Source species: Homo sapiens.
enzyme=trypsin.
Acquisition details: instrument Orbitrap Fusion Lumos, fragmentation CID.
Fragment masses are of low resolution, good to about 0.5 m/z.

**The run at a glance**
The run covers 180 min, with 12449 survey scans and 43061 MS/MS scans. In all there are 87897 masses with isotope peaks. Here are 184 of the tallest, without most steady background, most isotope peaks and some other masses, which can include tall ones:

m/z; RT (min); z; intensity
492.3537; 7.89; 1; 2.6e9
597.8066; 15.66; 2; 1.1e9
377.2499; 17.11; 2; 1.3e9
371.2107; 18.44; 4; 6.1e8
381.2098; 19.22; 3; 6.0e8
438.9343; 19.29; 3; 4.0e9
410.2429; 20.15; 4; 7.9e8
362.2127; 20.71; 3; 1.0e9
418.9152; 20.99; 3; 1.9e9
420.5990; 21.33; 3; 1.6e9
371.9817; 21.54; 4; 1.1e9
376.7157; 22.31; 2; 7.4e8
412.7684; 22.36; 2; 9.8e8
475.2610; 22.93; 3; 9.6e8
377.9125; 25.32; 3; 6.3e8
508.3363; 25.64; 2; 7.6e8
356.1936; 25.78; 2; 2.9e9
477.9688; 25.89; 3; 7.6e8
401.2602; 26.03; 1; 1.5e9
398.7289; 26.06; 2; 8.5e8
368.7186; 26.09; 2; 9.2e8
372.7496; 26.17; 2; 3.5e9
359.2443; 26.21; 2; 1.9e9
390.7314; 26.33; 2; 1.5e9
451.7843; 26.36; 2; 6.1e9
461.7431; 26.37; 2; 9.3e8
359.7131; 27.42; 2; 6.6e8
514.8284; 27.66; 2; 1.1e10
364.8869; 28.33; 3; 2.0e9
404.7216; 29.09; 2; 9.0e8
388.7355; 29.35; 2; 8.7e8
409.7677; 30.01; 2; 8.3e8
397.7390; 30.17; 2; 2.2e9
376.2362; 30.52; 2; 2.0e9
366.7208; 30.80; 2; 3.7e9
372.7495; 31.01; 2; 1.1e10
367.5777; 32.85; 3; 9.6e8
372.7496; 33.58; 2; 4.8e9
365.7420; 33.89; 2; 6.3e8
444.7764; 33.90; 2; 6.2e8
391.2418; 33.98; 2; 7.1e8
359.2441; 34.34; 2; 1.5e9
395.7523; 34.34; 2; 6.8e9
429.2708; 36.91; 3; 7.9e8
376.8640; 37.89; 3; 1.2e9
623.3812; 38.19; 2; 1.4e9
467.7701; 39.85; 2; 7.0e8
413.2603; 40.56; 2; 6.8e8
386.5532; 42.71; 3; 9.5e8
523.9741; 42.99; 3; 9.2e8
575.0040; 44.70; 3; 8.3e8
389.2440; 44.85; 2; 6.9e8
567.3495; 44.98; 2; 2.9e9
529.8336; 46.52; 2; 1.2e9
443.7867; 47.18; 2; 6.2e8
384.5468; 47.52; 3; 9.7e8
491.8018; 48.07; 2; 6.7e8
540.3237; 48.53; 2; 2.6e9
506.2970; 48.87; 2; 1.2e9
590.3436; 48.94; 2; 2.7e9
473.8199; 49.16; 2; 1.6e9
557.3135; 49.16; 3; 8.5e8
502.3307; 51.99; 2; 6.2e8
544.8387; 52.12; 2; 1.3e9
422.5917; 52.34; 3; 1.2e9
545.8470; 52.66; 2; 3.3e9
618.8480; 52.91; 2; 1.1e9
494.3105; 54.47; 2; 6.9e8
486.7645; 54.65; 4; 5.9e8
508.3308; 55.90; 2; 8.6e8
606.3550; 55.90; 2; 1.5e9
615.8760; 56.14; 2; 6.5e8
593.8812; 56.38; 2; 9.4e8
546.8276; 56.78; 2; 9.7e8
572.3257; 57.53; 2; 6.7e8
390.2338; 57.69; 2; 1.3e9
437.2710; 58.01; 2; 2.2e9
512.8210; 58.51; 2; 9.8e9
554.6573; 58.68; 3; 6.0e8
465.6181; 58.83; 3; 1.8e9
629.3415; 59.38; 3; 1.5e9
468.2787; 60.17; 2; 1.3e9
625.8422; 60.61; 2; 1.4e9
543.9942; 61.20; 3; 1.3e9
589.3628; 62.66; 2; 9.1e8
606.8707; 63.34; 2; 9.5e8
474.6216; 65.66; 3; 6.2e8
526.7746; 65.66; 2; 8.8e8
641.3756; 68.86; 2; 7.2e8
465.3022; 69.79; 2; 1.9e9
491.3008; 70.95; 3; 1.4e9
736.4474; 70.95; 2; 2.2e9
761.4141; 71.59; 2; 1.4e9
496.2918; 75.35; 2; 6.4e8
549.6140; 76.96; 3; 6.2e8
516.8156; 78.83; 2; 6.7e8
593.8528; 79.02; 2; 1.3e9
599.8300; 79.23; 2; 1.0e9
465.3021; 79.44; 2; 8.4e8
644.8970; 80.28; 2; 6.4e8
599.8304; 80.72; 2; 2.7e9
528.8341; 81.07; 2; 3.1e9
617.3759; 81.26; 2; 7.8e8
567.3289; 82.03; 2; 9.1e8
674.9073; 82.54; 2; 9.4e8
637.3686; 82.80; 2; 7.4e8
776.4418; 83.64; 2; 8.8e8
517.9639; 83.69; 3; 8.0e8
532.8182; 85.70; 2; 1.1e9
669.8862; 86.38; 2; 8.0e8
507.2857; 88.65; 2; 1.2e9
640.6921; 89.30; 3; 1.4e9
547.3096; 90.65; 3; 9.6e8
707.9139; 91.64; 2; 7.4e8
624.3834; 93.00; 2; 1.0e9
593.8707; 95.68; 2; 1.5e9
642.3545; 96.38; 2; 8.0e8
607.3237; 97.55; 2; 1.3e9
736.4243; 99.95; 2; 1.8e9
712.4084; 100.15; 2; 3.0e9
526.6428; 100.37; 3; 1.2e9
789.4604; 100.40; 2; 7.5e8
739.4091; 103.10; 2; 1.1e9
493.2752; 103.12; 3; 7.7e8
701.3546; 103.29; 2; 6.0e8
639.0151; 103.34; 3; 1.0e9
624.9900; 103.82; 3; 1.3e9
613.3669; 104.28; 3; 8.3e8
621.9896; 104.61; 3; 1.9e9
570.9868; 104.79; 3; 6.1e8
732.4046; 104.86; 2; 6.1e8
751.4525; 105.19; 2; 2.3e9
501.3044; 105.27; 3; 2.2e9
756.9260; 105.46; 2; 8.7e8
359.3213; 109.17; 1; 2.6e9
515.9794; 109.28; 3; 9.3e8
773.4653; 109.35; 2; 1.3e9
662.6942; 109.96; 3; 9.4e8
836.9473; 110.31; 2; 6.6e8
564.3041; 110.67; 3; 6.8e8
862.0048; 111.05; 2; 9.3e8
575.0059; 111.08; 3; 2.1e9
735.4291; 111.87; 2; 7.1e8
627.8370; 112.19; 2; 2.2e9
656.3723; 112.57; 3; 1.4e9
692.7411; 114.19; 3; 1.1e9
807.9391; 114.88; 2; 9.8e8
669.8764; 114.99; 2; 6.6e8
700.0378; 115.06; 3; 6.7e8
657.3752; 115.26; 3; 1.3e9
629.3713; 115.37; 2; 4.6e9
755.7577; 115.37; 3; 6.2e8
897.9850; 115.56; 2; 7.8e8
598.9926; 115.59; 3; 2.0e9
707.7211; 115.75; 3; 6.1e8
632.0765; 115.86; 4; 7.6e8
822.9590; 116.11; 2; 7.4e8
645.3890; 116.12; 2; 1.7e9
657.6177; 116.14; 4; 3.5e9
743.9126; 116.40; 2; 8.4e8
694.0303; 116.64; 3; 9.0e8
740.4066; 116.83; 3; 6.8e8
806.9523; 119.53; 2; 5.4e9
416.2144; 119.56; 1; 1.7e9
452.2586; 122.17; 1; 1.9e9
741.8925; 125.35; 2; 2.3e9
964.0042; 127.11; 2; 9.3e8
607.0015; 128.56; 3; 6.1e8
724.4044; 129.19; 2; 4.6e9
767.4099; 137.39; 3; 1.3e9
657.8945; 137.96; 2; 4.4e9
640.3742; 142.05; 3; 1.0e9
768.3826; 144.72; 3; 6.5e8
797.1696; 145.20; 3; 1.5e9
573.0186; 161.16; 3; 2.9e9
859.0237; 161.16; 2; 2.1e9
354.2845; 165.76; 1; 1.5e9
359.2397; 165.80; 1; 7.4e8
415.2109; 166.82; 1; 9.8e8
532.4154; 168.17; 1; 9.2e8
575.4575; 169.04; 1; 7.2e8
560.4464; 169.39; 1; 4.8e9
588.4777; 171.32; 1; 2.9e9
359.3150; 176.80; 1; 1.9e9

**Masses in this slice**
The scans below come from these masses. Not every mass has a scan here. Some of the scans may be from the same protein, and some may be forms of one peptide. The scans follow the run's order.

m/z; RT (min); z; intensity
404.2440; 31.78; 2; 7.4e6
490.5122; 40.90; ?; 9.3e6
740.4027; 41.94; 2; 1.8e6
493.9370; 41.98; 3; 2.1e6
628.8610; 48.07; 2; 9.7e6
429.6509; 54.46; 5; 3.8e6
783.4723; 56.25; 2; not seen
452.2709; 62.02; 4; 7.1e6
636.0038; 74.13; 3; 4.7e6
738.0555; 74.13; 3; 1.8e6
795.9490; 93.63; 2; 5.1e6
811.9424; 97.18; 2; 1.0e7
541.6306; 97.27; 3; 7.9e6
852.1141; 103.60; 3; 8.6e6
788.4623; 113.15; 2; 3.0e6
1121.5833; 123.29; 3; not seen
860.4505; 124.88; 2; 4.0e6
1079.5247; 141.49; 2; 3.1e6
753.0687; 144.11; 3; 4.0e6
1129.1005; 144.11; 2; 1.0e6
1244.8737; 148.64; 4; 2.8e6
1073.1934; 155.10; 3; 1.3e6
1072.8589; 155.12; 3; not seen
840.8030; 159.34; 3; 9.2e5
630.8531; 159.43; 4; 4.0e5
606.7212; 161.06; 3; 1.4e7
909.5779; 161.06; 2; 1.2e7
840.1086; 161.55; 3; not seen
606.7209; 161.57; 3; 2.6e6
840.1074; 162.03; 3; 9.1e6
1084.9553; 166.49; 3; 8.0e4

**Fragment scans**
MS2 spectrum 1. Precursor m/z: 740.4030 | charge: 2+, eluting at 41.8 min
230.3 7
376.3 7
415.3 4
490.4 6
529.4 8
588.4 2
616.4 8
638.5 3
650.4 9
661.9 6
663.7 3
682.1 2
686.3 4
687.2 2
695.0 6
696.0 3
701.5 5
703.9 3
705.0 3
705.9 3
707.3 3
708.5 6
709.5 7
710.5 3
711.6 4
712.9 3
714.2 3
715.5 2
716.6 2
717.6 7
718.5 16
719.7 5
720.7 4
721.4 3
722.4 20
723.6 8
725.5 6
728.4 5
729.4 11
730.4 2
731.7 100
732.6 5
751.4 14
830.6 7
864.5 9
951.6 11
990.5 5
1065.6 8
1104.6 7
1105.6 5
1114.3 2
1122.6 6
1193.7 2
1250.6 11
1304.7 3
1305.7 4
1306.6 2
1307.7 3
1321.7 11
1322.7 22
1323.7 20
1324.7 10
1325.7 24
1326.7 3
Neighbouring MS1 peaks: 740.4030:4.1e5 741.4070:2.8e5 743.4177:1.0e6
Assignments: 376.3 = y1, 415.3 = b2, 490.4 = y2, 529.4 = b3, 616.4 = b4, 650.4 = y3, 701.5 = a5, 729.4 = b5, 730.4 = b5 13C, 731.7 = p-18^2, 751.4 = y4, 830.6 = b6, 864.5 = y5, 951.6 = y6, 990.5 = b7, 1065.6 = y7, 1104.6 = b8, 1105.6 = b8 13C, 1193.7 = y8
Rank 1: [+229.1629]-GQNSLTC[+57.0215]NK[+229.1629] (confidence 99%)
Protein: Shugoshin 2 (SGO2, Q562F6)

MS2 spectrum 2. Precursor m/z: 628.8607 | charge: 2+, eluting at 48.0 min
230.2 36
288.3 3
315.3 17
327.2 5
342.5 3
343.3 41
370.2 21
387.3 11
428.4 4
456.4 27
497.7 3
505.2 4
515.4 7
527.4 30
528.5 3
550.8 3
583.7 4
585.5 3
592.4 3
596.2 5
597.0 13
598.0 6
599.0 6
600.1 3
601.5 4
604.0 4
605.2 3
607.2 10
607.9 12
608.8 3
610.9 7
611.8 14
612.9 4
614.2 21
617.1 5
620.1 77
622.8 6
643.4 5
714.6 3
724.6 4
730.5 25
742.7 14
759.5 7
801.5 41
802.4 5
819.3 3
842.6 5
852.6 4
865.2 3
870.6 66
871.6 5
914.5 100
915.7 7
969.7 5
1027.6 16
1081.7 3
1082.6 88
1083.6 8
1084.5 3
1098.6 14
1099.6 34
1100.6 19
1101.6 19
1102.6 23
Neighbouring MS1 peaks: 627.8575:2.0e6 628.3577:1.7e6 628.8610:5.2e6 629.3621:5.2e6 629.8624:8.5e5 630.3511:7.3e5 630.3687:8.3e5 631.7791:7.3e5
Assignments: 315.3 = a1, 343.3 = b1, 370.2 = y3-17, 387.3 = y3, 428.4 = a2, 456.4 = b2, 515.4 = y4, 527.4 = b3, 528.5 = b3 13C, 620.1 = p-18^2, 643.4 = y5, 724.6 = b5-18, 730.5 = y6, 742.7 = b5, 801.5 = y7, 802.4 = y7 13C, 842.6 = a6, 852.6 = b6-18, 870.6 = b6, 871.6 = b6 13C, 914.5 = y8, 915.7 = y8 13C, 1082.6 = b8, 1083.6 = b8 13C
Rank 1: [+229.1629]-ILASQQPDR (confidence 99%)
Protein: Spatacsin (SPG11, Q96JI7)

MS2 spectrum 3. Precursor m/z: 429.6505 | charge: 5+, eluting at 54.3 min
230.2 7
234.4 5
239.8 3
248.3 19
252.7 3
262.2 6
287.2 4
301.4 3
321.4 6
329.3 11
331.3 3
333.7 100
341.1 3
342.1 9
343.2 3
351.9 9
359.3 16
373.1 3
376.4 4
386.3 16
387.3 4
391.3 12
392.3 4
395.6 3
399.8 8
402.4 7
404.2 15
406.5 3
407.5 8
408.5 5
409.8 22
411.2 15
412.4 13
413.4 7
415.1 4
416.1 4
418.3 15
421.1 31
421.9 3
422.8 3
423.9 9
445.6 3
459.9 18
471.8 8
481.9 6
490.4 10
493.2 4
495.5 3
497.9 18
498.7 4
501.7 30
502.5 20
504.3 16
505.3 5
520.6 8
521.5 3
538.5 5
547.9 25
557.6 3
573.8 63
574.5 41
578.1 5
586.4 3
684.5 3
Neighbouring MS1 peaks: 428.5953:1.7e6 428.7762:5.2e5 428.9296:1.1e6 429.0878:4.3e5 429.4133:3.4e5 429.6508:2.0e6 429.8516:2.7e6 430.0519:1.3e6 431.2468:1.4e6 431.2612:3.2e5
Assignments: 262.2 = y2, 333.7 = y6^3, 351.9 = b2^2, 391.3 = y3, 392.3 = y3 13C, 409.8 = y8^3, 459.9 = b4^2, 504.3 = y4, 505.3 = y4 13C, 547.9 = b8^3, 573.8 = b6^2
Rank 1: [+229.1629]-K[+229.1629]DSELDK[+229.1629]HLESR (confidence 98%)
Protein: Protein phosphatase 1B (PPM1B, O75688)

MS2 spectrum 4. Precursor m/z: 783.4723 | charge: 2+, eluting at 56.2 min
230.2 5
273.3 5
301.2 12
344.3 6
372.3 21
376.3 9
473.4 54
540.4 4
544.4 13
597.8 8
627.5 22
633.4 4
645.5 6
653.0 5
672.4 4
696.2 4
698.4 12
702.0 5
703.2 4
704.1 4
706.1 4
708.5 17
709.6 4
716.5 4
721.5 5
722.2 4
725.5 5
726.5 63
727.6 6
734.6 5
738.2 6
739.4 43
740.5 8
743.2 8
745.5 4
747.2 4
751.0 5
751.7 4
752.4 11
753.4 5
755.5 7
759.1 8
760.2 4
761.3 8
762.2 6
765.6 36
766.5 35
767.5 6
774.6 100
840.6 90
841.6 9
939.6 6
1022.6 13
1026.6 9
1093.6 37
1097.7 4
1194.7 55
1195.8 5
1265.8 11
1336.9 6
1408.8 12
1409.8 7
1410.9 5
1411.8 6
Assignments: 273.3 = a1, 301.2 = b1, 344.3 = a2, 372.3 = b2, 376.3 = y1, 473.4 = y2, 540.4 = b4, 544.4 = y3, 597.8 = y10^2, 627.5 = b5, 633.4 = y11^2, 672.4 = y4, 708.5 = b6-18, 709.6 = b6-18 13C, 725.5 = y5-18, 726.5 = b6, 727.6 = b6 13C, 774.6 = p-18^2, 840.6 = y6, 841.6 = y6 13C, 939.6 = y7, 1022.6 = b9, 1026.6 = y8, 1093.6 = b10, 1097.7 = y9, 1194.7 = y10, 1195.8 = y10 13C, 1265.8 = y11
Rank 1: [+229.1629]-AAPASVPAQAPK[+229.1629] (confidence 99%)
Protein: Large ribosomal subunit protein eL29 (RPL29, P47914)

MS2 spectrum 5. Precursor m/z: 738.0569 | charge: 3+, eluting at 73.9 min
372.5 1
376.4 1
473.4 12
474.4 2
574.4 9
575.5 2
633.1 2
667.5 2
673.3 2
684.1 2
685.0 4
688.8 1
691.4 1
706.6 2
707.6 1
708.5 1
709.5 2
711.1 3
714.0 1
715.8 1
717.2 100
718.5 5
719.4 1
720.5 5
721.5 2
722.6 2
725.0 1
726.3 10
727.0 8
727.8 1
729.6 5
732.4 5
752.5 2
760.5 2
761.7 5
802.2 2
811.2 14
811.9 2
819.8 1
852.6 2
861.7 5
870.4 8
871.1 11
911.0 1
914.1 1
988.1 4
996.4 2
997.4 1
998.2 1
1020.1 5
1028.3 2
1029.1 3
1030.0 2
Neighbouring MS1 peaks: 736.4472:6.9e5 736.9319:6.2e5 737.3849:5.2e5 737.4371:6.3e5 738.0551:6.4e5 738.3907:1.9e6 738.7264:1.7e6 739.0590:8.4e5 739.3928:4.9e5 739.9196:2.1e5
Assignments: 473.4 = y2, 474.4 = y2 13C, 574.4 = y3, 575.5 = y3 13C, 633.1 = b12^2, 667.5 = b13-18^2, 727.0 = b14^2, 732.4 = p-18^3, 760.5 = y5, 811.2 = b16-18^2, 870.4 = b17^2
Rank 1: [+229.1629]-VTASMDSGAGGTSTSVTPK[+229.1629] (confidence 90%)
Protein: Laminin subunit alpha-3 (LAMA3, Q16787)

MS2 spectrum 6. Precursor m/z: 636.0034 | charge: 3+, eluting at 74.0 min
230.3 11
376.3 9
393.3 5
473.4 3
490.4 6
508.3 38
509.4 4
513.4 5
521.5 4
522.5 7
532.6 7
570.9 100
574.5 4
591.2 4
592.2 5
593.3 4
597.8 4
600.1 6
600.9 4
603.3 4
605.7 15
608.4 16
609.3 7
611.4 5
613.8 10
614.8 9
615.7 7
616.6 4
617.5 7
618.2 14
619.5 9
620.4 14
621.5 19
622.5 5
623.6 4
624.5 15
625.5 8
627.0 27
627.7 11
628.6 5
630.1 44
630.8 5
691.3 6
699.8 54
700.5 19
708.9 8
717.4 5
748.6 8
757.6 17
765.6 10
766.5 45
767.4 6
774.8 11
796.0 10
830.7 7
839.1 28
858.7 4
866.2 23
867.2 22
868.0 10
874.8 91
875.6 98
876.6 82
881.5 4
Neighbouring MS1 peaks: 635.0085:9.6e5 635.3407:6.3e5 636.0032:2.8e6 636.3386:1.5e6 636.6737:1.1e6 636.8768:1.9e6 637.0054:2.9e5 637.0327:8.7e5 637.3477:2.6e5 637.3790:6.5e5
Assignments: 376.3 = y1, 393.3 = b1, 508.3 = b2, 509.4 = b2 13C, 513.4 = b4^2, 570.9 = b5^2, 630.1 = p-18^3, 699.8 = y7^2, 708.9 = b7^2, 757.6 = y8^2, 766.5 = y4, 767.4 = y4 13C, 881.5 = y5
Rank 1: [+229.1629]-YDC[+57.0215]K[+229.1629]DEFNK[+229.1629] (confidence 99%)
Protein: Spatacsin (SPG11, Q96JI7)

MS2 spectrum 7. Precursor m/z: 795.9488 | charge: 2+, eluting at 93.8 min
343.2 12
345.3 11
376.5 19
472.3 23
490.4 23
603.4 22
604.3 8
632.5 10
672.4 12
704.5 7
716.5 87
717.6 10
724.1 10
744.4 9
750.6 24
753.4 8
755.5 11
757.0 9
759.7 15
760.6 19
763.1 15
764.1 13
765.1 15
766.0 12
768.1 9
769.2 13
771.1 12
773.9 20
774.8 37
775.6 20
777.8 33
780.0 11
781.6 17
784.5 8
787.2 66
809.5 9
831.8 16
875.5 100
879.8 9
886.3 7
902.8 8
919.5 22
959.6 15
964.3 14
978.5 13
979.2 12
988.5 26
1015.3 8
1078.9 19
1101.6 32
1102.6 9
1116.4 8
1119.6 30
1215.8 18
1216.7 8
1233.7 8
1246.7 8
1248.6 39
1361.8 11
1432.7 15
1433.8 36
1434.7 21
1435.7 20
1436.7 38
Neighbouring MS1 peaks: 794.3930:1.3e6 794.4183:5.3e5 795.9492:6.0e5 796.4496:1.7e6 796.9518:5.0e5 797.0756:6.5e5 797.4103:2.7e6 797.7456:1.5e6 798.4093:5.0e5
Assignments: 343.2 = b1, 472.3 = b2, 490.4 = y2, 603.4 = y3, 632.5 = b3, 716.5 = y4, 717.6 = y4 13C, 787.2 = p-18^2, 875.5 = b5, 959.6 = y6, 988.5 = b6, 1101.6 = b7, 1119.6 = y7, 1215.8 = b8, 1216.7 = b8 13C, 1248.6 = y8
Rank 1: [+229.1629]-LEC[+57.0215]QDIINK[+229.1629] (confidence 99%)
Protein: Shugoshin 2 (SGO2, Q562F6)

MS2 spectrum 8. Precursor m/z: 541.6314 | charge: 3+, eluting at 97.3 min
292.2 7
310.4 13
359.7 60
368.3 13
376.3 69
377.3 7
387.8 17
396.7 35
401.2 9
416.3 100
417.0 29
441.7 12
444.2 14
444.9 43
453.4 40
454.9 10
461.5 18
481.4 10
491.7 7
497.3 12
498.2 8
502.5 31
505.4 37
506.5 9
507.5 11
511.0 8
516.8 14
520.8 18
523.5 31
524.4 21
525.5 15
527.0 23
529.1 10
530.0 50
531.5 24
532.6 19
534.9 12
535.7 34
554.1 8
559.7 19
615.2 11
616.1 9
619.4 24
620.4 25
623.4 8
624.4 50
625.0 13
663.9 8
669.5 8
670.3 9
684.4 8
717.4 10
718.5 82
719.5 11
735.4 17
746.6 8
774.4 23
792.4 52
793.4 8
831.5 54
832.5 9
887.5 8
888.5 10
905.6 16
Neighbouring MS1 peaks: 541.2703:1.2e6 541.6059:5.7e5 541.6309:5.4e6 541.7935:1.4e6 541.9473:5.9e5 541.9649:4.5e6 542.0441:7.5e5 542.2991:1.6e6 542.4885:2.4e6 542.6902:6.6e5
Assignments: 368.3 = y4^2, 376.3 = y1, 396.7 = y5^2, 416.3 = b5^2, 444.9 = b6^2, 453.4 = y6^2, 502.5 = b7^2, 505.4 = y2, 506.5 = y2 13C, 535.7 = p-18^3, 559.7 = b8^2, 619.4 = b3, 620.4 = y3, 717.4 = y4-18, 718.5 = b4, 719.5 = b4 13C, 735.4 = y4, 792.4 = y5, 793.4 = y5 13C, 831.5 = b5, 832.5 = b5 13C, 887.5 = y6-18, 888.5 = b6 or y6-17, 905.6 = y6
Rank 1: [+229.1629]-FNQVLGDDEK[+229.1629] (confidence 99%)
Protein: Sister chromatid cohesion protein PDS5 homolog A (PDS5A, Q29RF7)

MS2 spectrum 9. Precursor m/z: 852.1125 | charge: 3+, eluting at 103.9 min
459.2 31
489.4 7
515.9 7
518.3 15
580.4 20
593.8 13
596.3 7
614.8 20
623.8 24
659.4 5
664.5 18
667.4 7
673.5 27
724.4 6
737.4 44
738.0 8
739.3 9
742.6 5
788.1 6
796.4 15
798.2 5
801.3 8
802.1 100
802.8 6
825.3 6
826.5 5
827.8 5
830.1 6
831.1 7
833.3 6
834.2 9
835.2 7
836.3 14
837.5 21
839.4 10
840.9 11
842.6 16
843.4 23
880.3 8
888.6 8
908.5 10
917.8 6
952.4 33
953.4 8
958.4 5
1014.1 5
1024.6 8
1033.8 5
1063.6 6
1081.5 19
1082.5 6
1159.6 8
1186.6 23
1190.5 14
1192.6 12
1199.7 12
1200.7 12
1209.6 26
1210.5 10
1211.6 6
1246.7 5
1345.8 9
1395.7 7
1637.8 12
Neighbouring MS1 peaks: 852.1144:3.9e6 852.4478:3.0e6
Assignments: 459.2 = b4^2, 489.4 = y3, 515.9 = b5^2, 580.4 = b6^2, 596.3 = y10-18^2, 623.8 = b7^2, 673.5 = b8^2, 737.4 = b9^2, 739.3 = y5, 796.4 = y6, 802.1 = b10^2, 836.3 = y7-17, 842.6 = b11-18^2, 908.5 = b13^2, 952.4 = y8, 953.4 = y8 13C, 1024.6 = b15-18^2, 1033.8 = b15^2, 1063.6 = y9-18, 1081.5 = y9, 1082.5 = y9 13C, 1159.6 = b6, 1190.5 = b17^2, 1192.6 = y10-17, 1209.6 = y10, 1210.5 = y10 13C, 1246.7 = b7, 1345.8 = b8, 1395.7 = y12, 1637.8 = y14
Rank 1: [+229.1629]-K[+229.1629]SQDLESVQEVGGSYWQR (confidence 99%)
Protein: HEAT repeat-containing protein 1 (HEATR1, Q9H583)

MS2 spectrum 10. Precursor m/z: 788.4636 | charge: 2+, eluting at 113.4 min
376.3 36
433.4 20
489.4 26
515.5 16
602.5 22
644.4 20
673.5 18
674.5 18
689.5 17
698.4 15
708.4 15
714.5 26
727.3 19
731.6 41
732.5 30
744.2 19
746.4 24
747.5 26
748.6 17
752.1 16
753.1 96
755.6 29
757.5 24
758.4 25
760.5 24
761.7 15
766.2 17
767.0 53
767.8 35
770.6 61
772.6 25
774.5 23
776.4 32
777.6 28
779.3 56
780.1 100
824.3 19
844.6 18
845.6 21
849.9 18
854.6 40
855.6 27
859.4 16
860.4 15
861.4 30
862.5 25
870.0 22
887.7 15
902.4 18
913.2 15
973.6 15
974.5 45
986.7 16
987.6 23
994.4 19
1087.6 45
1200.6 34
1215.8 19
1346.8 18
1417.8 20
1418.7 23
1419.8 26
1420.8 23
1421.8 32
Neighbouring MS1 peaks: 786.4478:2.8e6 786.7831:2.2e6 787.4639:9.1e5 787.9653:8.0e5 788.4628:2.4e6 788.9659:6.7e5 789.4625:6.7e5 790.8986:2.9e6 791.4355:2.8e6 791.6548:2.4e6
Assignments: 376.3 = y1, 489.4 = b2 or y2, 602.5 = y3, 731.6 = y4, 779.3 = p-18^2, 844.6 = y5, 845.6 = b5, 973.6 = y6, 974.5 = b6, 1087.6 = y7 or b7, 1200.6 = b8, 1215.8 = y8
Rank 1: [+229.1629]-MQNEIEILK[+229.1629] (confidence 99%)
Protein: Neuron navigator 3 (NAV3, Q8IVL0)

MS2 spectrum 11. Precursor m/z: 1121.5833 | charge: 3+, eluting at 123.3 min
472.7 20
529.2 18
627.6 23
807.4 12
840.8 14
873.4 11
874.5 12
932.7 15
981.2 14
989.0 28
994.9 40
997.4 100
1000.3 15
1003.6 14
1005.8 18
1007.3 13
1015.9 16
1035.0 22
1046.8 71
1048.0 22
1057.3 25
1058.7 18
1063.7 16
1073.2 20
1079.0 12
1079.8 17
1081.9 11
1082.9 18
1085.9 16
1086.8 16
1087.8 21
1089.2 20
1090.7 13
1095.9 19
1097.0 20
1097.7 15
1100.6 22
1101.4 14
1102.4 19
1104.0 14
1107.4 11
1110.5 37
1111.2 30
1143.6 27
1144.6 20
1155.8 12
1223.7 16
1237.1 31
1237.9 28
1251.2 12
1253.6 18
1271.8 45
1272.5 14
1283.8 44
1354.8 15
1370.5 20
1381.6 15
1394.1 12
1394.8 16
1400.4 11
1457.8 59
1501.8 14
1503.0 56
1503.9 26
Assignments: 472.7 = b6^2, 529.2 = b7^2, 627.6 = b9^2, 807.4 = b5, 932.7 = b15^2, 997.4 = b16^2, 1046.8 = b17^2, 1110.5 = b18^2, 1143.6 = y11, 1144.6 = y11 13C, 1237.1 = b21^2, 1253.6 = b9, 1271.8 = y12 or b22-18^2, 1370.5 = y13, 1394.1 = b24^2, 1503.0 = b26^2
Rank 1: [+229.1629]-NIHVNHIPVPVTEALEVQGPVSLNGC[+57.0215]PDQ (confidence 99%)
Protein: Laminin subunit alpha-3 (LAMA3, Q16787)

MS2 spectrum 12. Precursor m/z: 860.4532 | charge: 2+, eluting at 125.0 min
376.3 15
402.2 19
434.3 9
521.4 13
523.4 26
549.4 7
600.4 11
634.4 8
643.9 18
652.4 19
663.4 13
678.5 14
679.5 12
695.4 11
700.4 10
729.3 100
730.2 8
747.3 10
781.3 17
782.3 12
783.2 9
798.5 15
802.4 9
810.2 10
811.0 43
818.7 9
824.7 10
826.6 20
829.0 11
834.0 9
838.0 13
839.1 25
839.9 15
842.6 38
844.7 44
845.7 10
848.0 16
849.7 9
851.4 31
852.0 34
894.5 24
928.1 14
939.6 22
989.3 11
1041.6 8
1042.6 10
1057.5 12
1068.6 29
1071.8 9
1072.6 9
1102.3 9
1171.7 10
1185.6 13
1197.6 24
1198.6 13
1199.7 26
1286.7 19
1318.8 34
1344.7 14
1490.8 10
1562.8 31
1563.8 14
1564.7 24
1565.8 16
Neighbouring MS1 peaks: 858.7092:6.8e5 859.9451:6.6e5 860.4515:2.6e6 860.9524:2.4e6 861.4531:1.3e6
Assignments: 376.3 = y1, 402.2 = b2, 521.4 = a3, 523.4 = y2, 549.4 = b3, 634.4 = y3-18, 652.4 = y3, 663.4 = b4, 851.4 = p-18^2, 894.5 = y5, 939.6 = b6, 1057.5 = y6, 1068.6 = b7, 1171.7 = y7, 1197.6 = b8, 1198.6 = b8 13C, 1318.8 = y8, 1344.7 = b9
Rank 1: [+229.1629]-GDFNYLEEFK[+229.1629] (confidence 99%)
Protein: Spatacsin (SPG11, Q96JI7)

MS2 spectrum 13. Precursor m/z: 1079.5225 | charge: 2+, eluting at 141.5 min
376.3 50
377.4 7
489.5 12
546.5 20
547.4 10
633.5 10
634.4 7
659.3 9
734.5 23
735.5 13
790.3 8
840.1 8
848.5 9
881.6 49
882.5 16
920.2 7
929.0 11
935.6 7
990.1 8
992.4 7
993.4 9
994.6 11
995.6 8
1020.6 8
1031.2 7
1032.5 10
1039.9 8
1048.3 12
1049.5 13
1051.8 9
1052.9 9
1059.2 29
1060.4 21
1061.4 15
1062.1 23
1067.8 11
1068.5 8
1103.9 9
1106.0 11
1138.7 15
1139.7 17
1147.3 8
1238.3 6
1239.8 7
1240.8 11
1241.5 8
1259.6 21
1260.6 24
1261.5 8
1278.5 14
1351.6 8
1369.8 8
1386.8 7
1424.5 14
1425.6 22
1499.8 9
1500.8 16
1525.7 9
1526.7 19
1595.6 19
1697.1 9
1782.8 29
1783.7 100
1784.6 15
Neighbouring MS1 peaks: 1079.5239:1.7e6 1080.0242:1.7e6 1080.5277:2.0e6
Assignments: 376.3 = y1, 377.4 = y1 13C, 489.5 = y2, 546.5 = y3, 547.4 = y3 13C, 633.5 = y4, 659.3 = b5, 734.5 = y5, 735.5 = y5 13C, 790.3 = b6, 848.5 = y14^2, 881.6 = y6, 882.5 = y6 13C, 992.4 = a8, 994.6 = y7, 995.6 = y7 13C, 1020.6 = b8, 1138.7 = y9, 1239.8 = y10, 1259.6 = b11-18, 1424.5 = b12, 1499.8 = y12, 1525.7 = b13, 1782.8 = b16
Rank 1: [+42.0106]-MEC[+57.0215]PVMETGSLFTSGIK[+229.1629] (confidence 99%)
Protein: Shugoshin 2 (SGO2, Q562F6)

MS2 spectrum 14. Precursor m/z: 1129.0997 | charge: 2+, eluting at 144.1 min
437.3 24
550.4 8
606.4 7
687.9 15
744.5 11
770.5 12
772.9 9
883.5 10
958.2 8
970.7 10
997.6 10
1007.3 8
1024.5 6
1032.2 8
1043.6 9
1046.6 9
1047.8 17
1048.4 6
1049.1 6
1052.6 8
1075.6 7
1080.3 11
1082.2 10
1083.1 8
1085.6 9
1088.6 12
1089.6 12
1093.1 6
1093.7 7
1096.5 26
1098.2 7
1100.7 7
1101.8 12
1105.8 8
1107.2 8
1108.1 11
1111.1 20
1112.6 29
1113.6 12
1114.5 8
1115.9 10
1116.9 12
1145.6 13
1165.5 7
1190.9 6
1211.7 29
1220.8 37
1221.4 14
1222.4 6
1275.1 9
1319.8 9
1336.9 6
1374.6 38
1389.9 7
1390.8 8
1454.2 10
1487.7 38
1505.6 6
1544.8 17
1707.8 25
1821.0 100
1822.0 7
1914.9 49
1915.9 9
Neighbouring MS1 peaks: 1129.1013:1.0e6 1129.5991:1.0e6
Assignments: 437.3 = y4, 550.4 = y5, 770.5 = y7, 883.5 = y8, 958.2 = y17^2, 997.6 = b7, 1046.6 = y9, 1112.6 = b8, 1113.6 = b8 13C, 1145.6 = y10, 1211.7 = b9, 1374.6 = b10, 1487.7 = b11, 1544.8 = b12, 1707.8 = b13, 1821.0 = b14, 1822.0 = b14 13C, 1914.9 = y17, 1915.9 = y17 13C
Rank 1: [+229.1629]-IPELGEEDVYIGYLPLAH (confidence 99%)
Protein: Fatty acid CoA ligase Acsl3 (ACSL3, O95573)

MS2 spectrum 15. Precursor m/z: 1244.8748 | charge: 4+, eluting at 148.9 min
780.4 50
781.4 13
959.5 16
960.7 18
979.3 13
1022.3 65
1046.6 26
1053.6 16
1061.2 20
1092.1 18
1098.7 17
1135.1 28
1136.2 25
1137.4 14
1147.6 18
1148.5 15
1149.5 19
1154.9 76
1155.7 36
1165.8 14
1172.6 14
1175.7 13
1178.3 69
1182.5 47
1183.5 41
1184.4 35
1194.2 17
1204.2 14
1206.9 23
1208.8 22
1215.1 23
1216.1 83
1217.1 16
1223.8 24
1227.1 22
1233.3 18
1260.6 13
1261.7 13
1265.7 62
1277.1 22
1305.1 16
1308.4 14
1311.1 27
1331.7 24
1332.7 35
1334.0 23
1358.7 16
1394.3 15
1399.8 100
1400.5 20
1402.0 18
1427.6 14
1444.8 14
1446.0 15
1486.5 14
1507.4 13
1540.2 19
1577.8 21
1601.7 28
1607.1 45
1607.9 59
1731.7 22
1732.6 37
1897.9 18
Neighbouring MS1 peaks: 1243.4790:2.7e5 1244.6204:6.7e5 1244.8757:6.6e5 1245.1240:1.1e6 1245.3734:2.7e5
Assignments: 780.4 = b5, 781.4 = b5 13C, 959.5 = y8, 1022.3 = y22^3, 1046.6 = y9, 1053.6 = b7, 1147.6 = y10, 1148.5 = y10 13C, 1154.9 = y26^3, 1182.5 = b8, 1183.5 = b8 13C, 1216.1 = y19^2, 1260.6 = y11, 1308.4 = y30^3, 1331.7 = y12, 1358.7 = b30^3, 1394.3 = y20^2, 1402.0 = b20^2, 1444.8 = y13, 1731.7 = y26^2
Rank 1: [+229.1629]-SQGYDWSEPFSPGEDEFK[+229.1629]C[+57.0215]PIK[+229.1629]EEIALTSGEWEVLAR via the M+2 peak (confidence 90%)
Protein: Dipeptidyl peptidase 9 (DPP9, Q86TI2)

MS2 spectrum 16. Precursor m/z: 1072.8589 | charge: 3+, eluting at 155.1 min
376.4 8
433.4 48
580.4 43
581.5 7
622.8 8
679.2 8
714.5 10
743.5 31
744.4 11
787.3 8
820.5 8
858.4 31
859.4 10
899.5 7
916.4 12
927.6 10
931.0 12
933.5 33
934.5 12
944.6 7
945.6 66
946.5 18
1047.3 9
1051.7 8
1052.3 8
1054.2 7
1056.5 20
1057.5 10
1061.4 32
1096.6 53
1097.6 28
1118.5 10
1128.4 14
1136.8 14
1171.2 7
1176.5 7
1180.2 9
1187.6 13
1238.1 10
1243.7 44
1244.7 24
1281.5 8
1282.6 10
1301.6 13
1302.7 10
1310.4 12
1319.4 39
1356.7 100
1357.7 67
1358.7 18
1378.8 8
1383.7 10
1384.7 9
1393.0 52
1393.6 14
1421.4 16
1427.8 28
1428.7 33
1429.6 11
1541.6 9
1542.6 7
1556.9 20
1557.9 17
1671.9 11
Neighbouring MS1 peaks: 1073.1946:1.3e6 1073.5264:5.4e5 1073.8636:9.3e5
Assignments: 376.4 = y1, 433.4 = y2, 580.4 = y3, 581.5 = y3 13C, 714.5 = b10^2, 743.5 = y4, 744.4 = y4 13C, 820.5 = b5, 858.4 = y5, 859.4 = y5 13C, 916.4 = b6-17, 927.6 = y6-18, 931.0 = y14^2, 933.5 = b6, 934.5 = b6 13C, 945.6 = y6, 946.5 = y6 13C, 1056.5 = y7-18, 1057.5 = y7-18 13C, 1061.4 = y16^2, 1096.6 = b7, 1097.6 = b7 13C, 1136.8 = b17^2, 1171.2 = b18-18^2, 1180.2 = b18^2, 1187.6 = y8, 1238.1 = b19^2, 1243.7 = b8, 1244.7 = b8 13C, 1301.6 = y9, 1302.7 = y9 13C, 1319.4 = b20^2, 1356.7 = b9, 1357.7 = b9 13C, 1383.7 = b21-18^2, 1393.0 = b21^2, 1421.4 = b22^2, 1427.8 = b10, 1556.9 = b11, 1557.9 = b11 13C, 1671.9 = b12
Rank 1: [+229.1629]-FIDNTLYFIAEDDENLESDYFGK[+229.1629] (confidence 99%)
Protein: Interleukin-18 (IL18, Q14116)

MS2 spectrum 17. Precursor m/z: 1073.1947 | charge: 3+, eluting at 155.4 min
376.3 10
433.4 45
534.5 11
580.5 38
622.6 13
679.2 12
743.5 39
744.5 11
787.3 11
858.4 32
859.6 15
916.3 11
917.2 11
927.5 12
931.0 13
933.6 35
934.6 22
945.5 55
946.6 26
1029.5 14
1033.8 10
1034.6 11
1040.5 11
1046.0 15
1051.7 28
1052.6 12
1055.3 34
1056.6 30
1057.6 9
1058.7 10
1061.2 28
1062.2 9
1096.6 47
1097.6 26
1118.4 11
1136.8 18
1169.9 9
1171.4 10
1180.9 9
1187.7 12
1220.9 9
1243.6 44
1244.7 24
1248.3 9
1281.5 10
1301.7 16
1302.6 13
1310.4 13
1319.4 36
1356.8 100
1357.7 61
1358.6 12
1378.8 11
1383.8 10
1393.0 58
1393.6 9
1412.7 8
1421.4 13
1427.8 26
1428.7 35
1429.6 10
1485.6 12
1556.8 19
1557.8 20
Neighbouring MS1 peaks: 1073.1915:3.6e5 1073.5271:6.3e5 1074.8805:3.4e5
Assignments: 376.3 = y1, 433.4 = y2, 580.5 = y3, 743.5 = y4, 744.5 = y4 13C, 858.4 = y5, 859.6 = y5 13C, 927.5 = y6-18, 931.0 = y14^2, 933.6 = b6, 934.6 = b6 13C, 945.5 = y6, 946.6 = y6 13C, 1056.6 = y7-18, 1061.2 = y16^2, 1096.6 = b7, 1097.6 = b7 13C, 1136.8 = b17^2, 1187.7 = y8, 1243.6 = b8, 1244.7 = b8 13C, 1301.7 = y9, 1302.6 = y9 13C, 1319.4 = b20^2, 1356.8 = b9, 1357.7 = b9 13C, 1383.8 = b21-18^2, 1393.0 = b21^2, 1421.4 = b22^2, 1427.8 = b10, 1556.8 = b11, 1557.8 = b11 13C
Rank 1: [+229.1629]-FIDNTLYFIAEDDENLESDYFGK[+229.1629] via the M+1 peak (confidence 98%)
Protein: Interleukin-18 (IL18, Q14116)

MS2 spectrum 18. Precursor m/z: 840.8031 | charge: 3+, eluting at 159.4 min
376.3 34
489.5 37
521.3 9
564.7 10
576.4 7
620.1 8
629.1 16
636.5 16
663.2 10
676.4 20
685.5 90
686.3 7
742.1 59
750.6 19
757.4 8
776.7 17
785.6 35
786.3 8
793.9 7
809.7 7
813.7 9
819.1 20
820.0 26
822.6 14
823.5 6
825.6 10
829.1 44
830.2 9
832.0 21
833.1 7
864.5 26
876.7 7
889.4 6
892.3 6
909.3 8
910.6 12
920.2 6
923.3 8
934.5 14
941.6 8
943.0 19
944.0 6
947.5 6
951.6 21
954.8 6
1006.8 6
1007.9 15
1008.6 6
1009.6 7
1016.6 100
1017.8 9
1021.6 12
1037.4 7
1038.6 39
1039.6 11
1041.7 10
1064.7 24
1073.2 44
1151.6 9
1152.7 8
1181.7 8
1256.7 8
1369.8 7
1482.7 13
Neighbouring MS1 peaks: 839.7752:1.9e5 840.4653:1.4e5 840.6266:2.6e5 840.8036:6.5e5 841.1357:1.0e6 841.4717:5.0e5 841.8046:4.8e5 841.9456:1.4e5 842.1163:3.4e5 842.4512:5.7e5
Assignments: 376.3 = y1, 489.5 = y2, 521.3 = b7^2, 576.4 = y8^2, 620.1 = b9-18^2, 629.1 = b9^2, 636.5 = y3, 676.4 = b4, 685.5 = b10^2, 742.1 = b11^2, 750.6 = y4, 776.7 = b12-18^2, 785.6 = b12^2, 820.0 = b13-18^2, 829.1 = b13^2, 864.5 = y5, 910.6 = b6, 923.3 = y14^2, 943.0 = b15^2, 951.6 = y6, 1021.6 = y7-17, 1038.6 = y7, 1039.6 = y7 13C, 1041.7 = b7, 1151.6 = y8, 1152.7 = y8 13C, 1256.7 = b9, 1369.8 = b10, 1482.7 = b11
Rank 1: [+229.1629]-FLSVSFMSQLLSSNNFLK[+229.1629] (confidence 99%)
Protein: HEAT repeat-containing protein 1 (HEATR1, Q9H583)

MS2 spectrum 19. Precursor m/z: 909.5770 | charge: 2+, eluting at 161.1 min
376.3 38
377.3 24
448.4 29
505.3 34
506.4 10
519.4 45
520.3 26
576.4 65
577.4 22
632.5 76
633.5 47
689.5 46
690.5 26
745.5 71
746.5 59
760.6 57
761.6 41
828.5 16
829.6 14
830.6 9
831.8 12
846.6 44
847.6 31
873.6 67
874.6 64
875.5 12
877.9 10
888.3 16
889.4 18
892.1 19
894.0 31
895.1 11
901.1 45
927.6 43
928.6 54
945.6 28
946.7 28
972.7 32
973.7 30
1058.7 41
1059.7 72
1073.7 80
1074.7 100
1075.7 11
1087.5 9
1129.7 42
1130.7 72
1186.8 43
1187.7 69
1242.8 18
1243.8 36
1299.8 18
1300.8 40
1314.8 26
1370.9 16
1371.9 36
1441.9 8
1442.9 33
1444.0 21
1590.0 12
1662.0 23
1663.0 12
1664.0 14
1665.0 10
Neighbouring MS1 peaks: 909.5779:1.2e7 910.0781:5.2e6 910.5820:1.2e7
Assignments: 376.3 = y1, 377.3 = b1, 448.4 = b2, 505.3 = y2, 506.4 = y2 13C, 519.4 = b3, 576.4 = y3, 577.4 = y3 13C, 632.5 = b4, 689.5 = y4, 690.5 = y4 13C, 745.5 = b5, 760.6 = y5, 828.5 = b6-18, 846.6 = b6, 873.6 = y6, 927.6 = b7-18, 945.6 = b7, 972.7 = y7, 1058.7 = b8, 1073.7 = y8, 1129.7 = b9, 1186.8 = y9, 1242.8 = b10, 1299.8 = y10, 1370.9 = y11, 1441.9 = y12, 1442.9 = b12, 1444.0 = b12 13C
Rank 1: [+229.1629]-FAALITVLALAEK[+229.1629] (confidence 99%)
Protein: HEAT repeat-containing protein 1 (HEATR1, Q9H583)

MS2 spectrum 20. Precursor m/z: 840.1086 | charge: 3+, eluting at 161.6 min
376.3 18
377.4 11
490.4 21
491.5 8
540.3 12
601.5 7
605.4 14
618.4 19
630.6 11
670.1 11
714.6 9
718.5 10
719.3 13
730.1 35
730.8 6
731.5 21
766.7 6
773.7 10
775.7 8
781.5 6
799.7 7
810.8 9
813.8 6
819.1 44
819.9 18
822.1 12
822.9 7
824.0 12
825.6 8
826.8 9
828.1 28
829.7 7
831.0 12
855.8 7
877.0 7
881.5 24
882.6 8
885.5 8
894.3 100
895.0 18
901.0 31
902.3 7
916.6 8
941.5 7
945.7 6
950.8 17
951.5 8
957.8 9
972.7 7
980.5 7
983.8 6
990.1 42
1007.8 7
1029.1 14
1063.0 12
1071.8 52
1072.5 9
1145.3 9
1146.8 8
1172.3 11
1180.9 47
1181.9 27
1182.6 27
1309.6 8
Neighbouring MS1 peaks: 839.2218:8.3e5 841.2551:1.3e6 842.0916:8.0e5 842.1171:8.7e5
Assignments: 376.3 = y1, 540.3 = b2, 605.4 = y3, 670.1 = y9^2, 718.5 = y4, 877.0 = y13^2, 881.5 = b5, 882.6 = b5 13C, 901.0 = b13^2, 941.5 = y14^2, 957.8 = b14^2, 980.5 = b6, 990.1 = y15^2, 1071.8 = y16^2, 1072.5 = b16^2, 1309.6 = b9
Rank 1: [+229.1629]-FYPEDVAEELIQDITQK[+229.1629], carrying a sodium ion in place of a proton (+21.982 Da) at an undetermined site (confidence 90%)
Protein: Ezrin (EZR, P15311)

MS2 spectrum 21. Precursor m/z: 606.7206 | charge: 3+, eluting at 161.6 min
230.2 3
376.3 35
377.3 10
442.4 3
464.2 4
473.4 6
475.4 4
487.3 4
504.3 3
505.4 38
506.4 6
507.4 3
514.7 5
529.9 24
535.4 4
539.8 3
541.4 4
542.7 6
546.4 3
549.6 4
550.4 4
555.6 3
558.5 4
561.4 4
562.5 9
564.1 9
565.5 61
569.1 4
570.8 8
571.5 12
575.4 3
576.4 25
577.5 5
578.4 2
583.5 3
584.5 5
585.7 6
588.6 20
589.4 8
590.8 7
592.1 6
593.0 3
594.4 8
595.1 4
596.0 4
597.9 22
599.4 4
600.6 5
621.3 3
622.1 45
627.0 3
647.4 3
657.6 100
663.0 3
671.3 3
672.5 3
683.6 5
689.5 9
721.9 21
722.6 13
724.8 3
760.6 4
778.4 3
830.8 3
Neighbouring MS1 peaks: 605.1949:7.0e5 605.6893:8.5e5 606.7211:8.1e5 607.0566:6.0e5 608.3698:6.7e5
The same neutral mass as scan 19, in a different charge state. Recurring here: that scan's y1, y2, y3, y4 and y5.
Assignments: 376.3 = y1, 505.4 = y2, 506.4 = y2 13C, 529.9 = b8^2, 565.5 = b9^2, 576.4 = y3, 577.5 = y3 13C, 622.1 = b10^2, 657.6 = b11^2, 689.5 = y4, 721.9 = b12^2 or y12^2, 760.6 = y5
Rank 1: [+229.1629]-FAALITVLALAEK[+229.1629] (confidence 99%)
Protein: HEAT repeat-containing protein 1 (HEATR1, Q9H583)

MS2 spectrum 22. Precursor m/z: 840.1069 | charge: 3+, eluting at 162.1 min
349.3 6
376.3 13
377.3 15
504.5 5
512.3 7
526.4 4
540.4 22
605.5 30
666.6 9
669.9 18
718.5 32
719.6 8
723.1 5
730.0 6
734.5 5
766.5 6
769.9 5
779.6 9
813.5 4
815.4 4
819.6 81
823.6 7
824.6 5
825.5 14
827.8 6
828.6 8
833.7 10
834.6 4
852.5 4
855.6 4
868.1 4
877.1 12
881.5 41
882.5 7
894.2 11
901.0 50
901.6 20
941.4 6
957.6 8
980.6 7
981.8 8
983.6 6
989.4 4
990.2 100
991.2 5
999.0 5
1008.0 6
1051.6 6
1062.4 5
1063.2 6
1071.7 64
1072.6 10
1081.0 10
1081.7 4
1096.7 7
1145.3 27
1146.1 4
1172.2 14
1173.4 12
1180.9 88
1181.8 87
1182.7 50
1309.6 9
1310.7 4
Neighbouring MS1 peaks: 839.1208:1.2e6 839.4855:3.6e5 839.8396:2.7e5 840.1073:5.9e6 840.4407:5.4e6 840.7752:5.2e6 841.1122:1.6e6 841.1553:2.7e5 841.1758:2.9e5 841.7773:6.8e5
Assignments: none
Rank 1: unassigned

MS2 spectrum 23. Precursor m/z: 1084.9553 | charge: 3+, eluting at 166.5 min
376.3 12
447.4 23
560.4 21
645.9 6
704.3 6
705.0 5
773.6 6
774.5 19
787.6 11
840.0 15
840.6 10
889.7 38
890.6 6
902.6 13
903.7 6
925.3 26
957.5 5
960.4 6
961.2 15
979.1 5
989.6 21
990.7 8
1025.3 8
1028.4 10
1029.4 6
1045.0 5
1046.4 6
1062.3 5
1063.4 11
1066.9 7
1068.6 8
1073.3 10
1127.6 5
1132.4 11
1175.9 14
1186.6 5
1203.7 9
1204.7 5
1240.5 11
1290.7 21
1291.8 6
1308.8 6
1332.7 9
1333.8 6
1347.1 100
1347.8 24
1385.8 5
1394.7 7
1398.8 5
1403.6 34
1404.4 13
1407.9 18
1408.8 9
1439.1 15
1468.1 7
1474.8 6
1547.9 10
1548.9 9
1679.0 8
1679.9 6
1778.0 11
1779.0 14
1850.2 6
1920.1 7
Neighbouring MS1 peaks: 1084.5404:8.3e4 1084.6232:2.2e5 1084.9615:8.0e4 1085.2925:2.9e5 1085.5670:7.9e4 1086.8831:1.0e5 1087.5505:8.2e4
Assignments: 376.3 = y1, 447.4 = y2, 560.4 = y3, 773.6 = b5, 774.5 = b13-18^2, 787.6 = y5, 840.0 = b14^2, 889.7 = b15^2, 902.6 = y6, 903.7 = y6 13C, 925.3 = b16^2, 989.6 = y7, 990.7 = y7 13C, 1025.3 = b18^2, 1132.4 = b20^2, 1175.9 = b21^2, 1203.7 = y9, 1204.7 = y9 13C, 1240.5 = y22^2, 1308.8 = b10, 1332.7 = y10, 1333.8 = y10 13C, 1347.1 = b24^2, 1385.8 = y11-18, 1403.6 = b25^2 or y11, 1407.9 = b11, 1408.8 = b11 13C, 1439.1 = b26^2, 1474.8 = y12, 1547.9 = b13-18, 1548.9 = b13-18 13C, 1679.0 = b14, 1679.9 = b14 13C, 1778.0 = b15, 1779.0 = b15 13C, 1920.1 = b17
Rank 1: [+229.1629]-VLLAFYASTIVSALVAAEDVSDNIIAK[+229.1629] via the M+1 peak (confidence 99%)
Protein: HEAT repeat-containing protein 1 (HEATR1, Q9H583)

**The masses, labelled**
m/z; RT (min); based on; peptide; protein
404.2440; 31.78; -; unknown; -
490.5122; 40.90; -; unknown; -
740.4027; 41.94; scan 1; [+229.1629]-GQNSLTC[+57.0215]NK[+229.1629]; SGO2
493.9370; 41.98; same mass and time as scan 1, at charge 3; [+229.1629]-GQNSLTC[+57.0215]NK[+229.1629]; SGO2
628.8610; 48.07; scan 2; [+229.1629]-ILASQQPDR; SPG11
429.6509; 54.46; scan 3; [+229.1629]-K[+229.1629]DSELDK[+229.1629]HLESR; PPM1B
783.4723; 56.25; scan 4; [+229.1629]-AAPASVPAQAPK[+229.1629]; RPL29
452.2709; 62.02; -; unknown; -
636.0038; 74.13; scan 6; [+229.1629]-YDC[+57.0215]K[+229.1629]DEFNK[+229.1629]; SPG11
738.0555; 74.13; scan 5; [+229.1629]-VTASMDSGAGGTSTSVTPK[+229.1629]; LAMA3
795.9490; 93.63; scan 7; [+229.1629]-LEC[+57.0215]QDIINK[+229.1629]; SGO2
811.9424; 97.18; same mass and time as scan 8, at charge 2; [+229.1629]-FNQVLGDDEK[+229.1629]; PDS5A
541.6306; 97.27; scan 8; [+229.1629]-FNQVLGDDEK[+229.1629]; PDS5A
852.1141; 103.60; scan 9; [+229.1629]-K[+229.1629]SQDLESVQEVGGSYWQR; HEATR1
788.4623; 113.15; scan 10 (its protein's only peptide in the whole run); [+229.1629]-MQNEIEILK[+229.1629]; NAV3 (rests on one peptide)
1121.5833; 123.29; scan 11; [+229.1629]-NIHVNHIPVPVTEALEVQGPVSLNGC[+57.0215]PDQ; LAMA3
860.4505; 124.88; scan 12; [+229.1629]-GDFNYLEEFK[+229.1629]; SPG11
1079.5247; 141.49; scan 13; [+42.0106]-MEC[+57.0215]PVMETGSLFTSGIK[+229.1629]; SGO2
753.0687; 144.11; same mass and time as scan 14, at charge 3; [+229.1629]-IPELGEEDVYIGYLPLAH; ACSL3
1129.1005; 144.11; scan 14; [+229.1629]-IPELGEEDVYIGYLPLAH; ACSL3
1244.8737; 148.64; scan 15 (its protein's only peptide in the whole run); [+229.1629]-SQGYDWSEPFSPGEDEFK[+229.1629]C[+57.0215]PIK[+229.1629]EEIALTSGEWEVLAR via the M+2 peak; DPP9 (rests on one peptide)
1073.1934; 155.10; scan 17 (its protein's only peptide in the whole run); [+229.1629]-FIDNTLYFIAEDDENLESDYFGK[+229.1629] via the M+1 peak; IL18 (rests on one peptide)
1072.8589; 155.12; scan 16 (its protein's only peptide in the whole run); [+229.1629]-FIDNTLYFIAEDDENLESDYFGK[+229.1629]; IL18 (rests on one peptide)
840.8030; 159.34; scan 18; [+229.1629]-FLSVSFMSQLLSSNNFLK[+229.1629]; HEATR1
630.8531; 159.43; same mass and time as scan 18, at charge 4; [+229.1629]-FLSVSFMSQLLSSNNFLK[+229.1629]; HEATR1
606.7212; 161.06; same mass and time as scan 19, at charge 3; [+229.1629]-FAALITVLALAEK[+229.1629]; HEATR1
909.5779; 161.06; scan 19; [+229.1629]-FAALITVLALAEK[+229.1629]; HEATR1
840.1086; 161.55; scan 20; [+229.1629]-FYPEDVAEELIQDITQK[+229.1629] plus a sodium ion in place of a proton (+21.982 Da), site not determined; EZR
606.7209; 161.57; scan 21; [+229.1629]-FAALITVLALAEK[+229.1629]; HEATR1
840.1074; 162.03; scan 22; unknown; -
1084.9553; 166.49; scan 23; [+229.1629]-VLLAFYASTIVSALVAAEDVSDNIIAK[+229.1629] via the M+1 peak; HEATR1

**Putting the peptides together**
- Scans 1, 7 and 13: 3 peptides of Shugoshin 2 (SGO2, Q562F6). These scans cover residues 1-17, 522-530 and 952-960 of its 1265 residues.
- Scans 2, 6 and 12: 3 peptides of Spatacsin (SPG11, Q96JI7). These scans cover residues 836-844, 2023-2031 and 2359-2368 of its 2443 residues.
- Scans 5 and 11: 2 peptides of Laminin subunit alpha-3 (LAMA3, Q16787). These scans cover residues 3215-3233 and 3305-3333 of its 3333 residues.
- Scans 9, 18, 19, 21 and 23: 4 peptides of HEAT repeat-containing protein 1 (HEATR1, Q9H583). These scans cover residues 215-241, 1189-1206, 1515-1532 and 2082-2094 of its 2144 residues.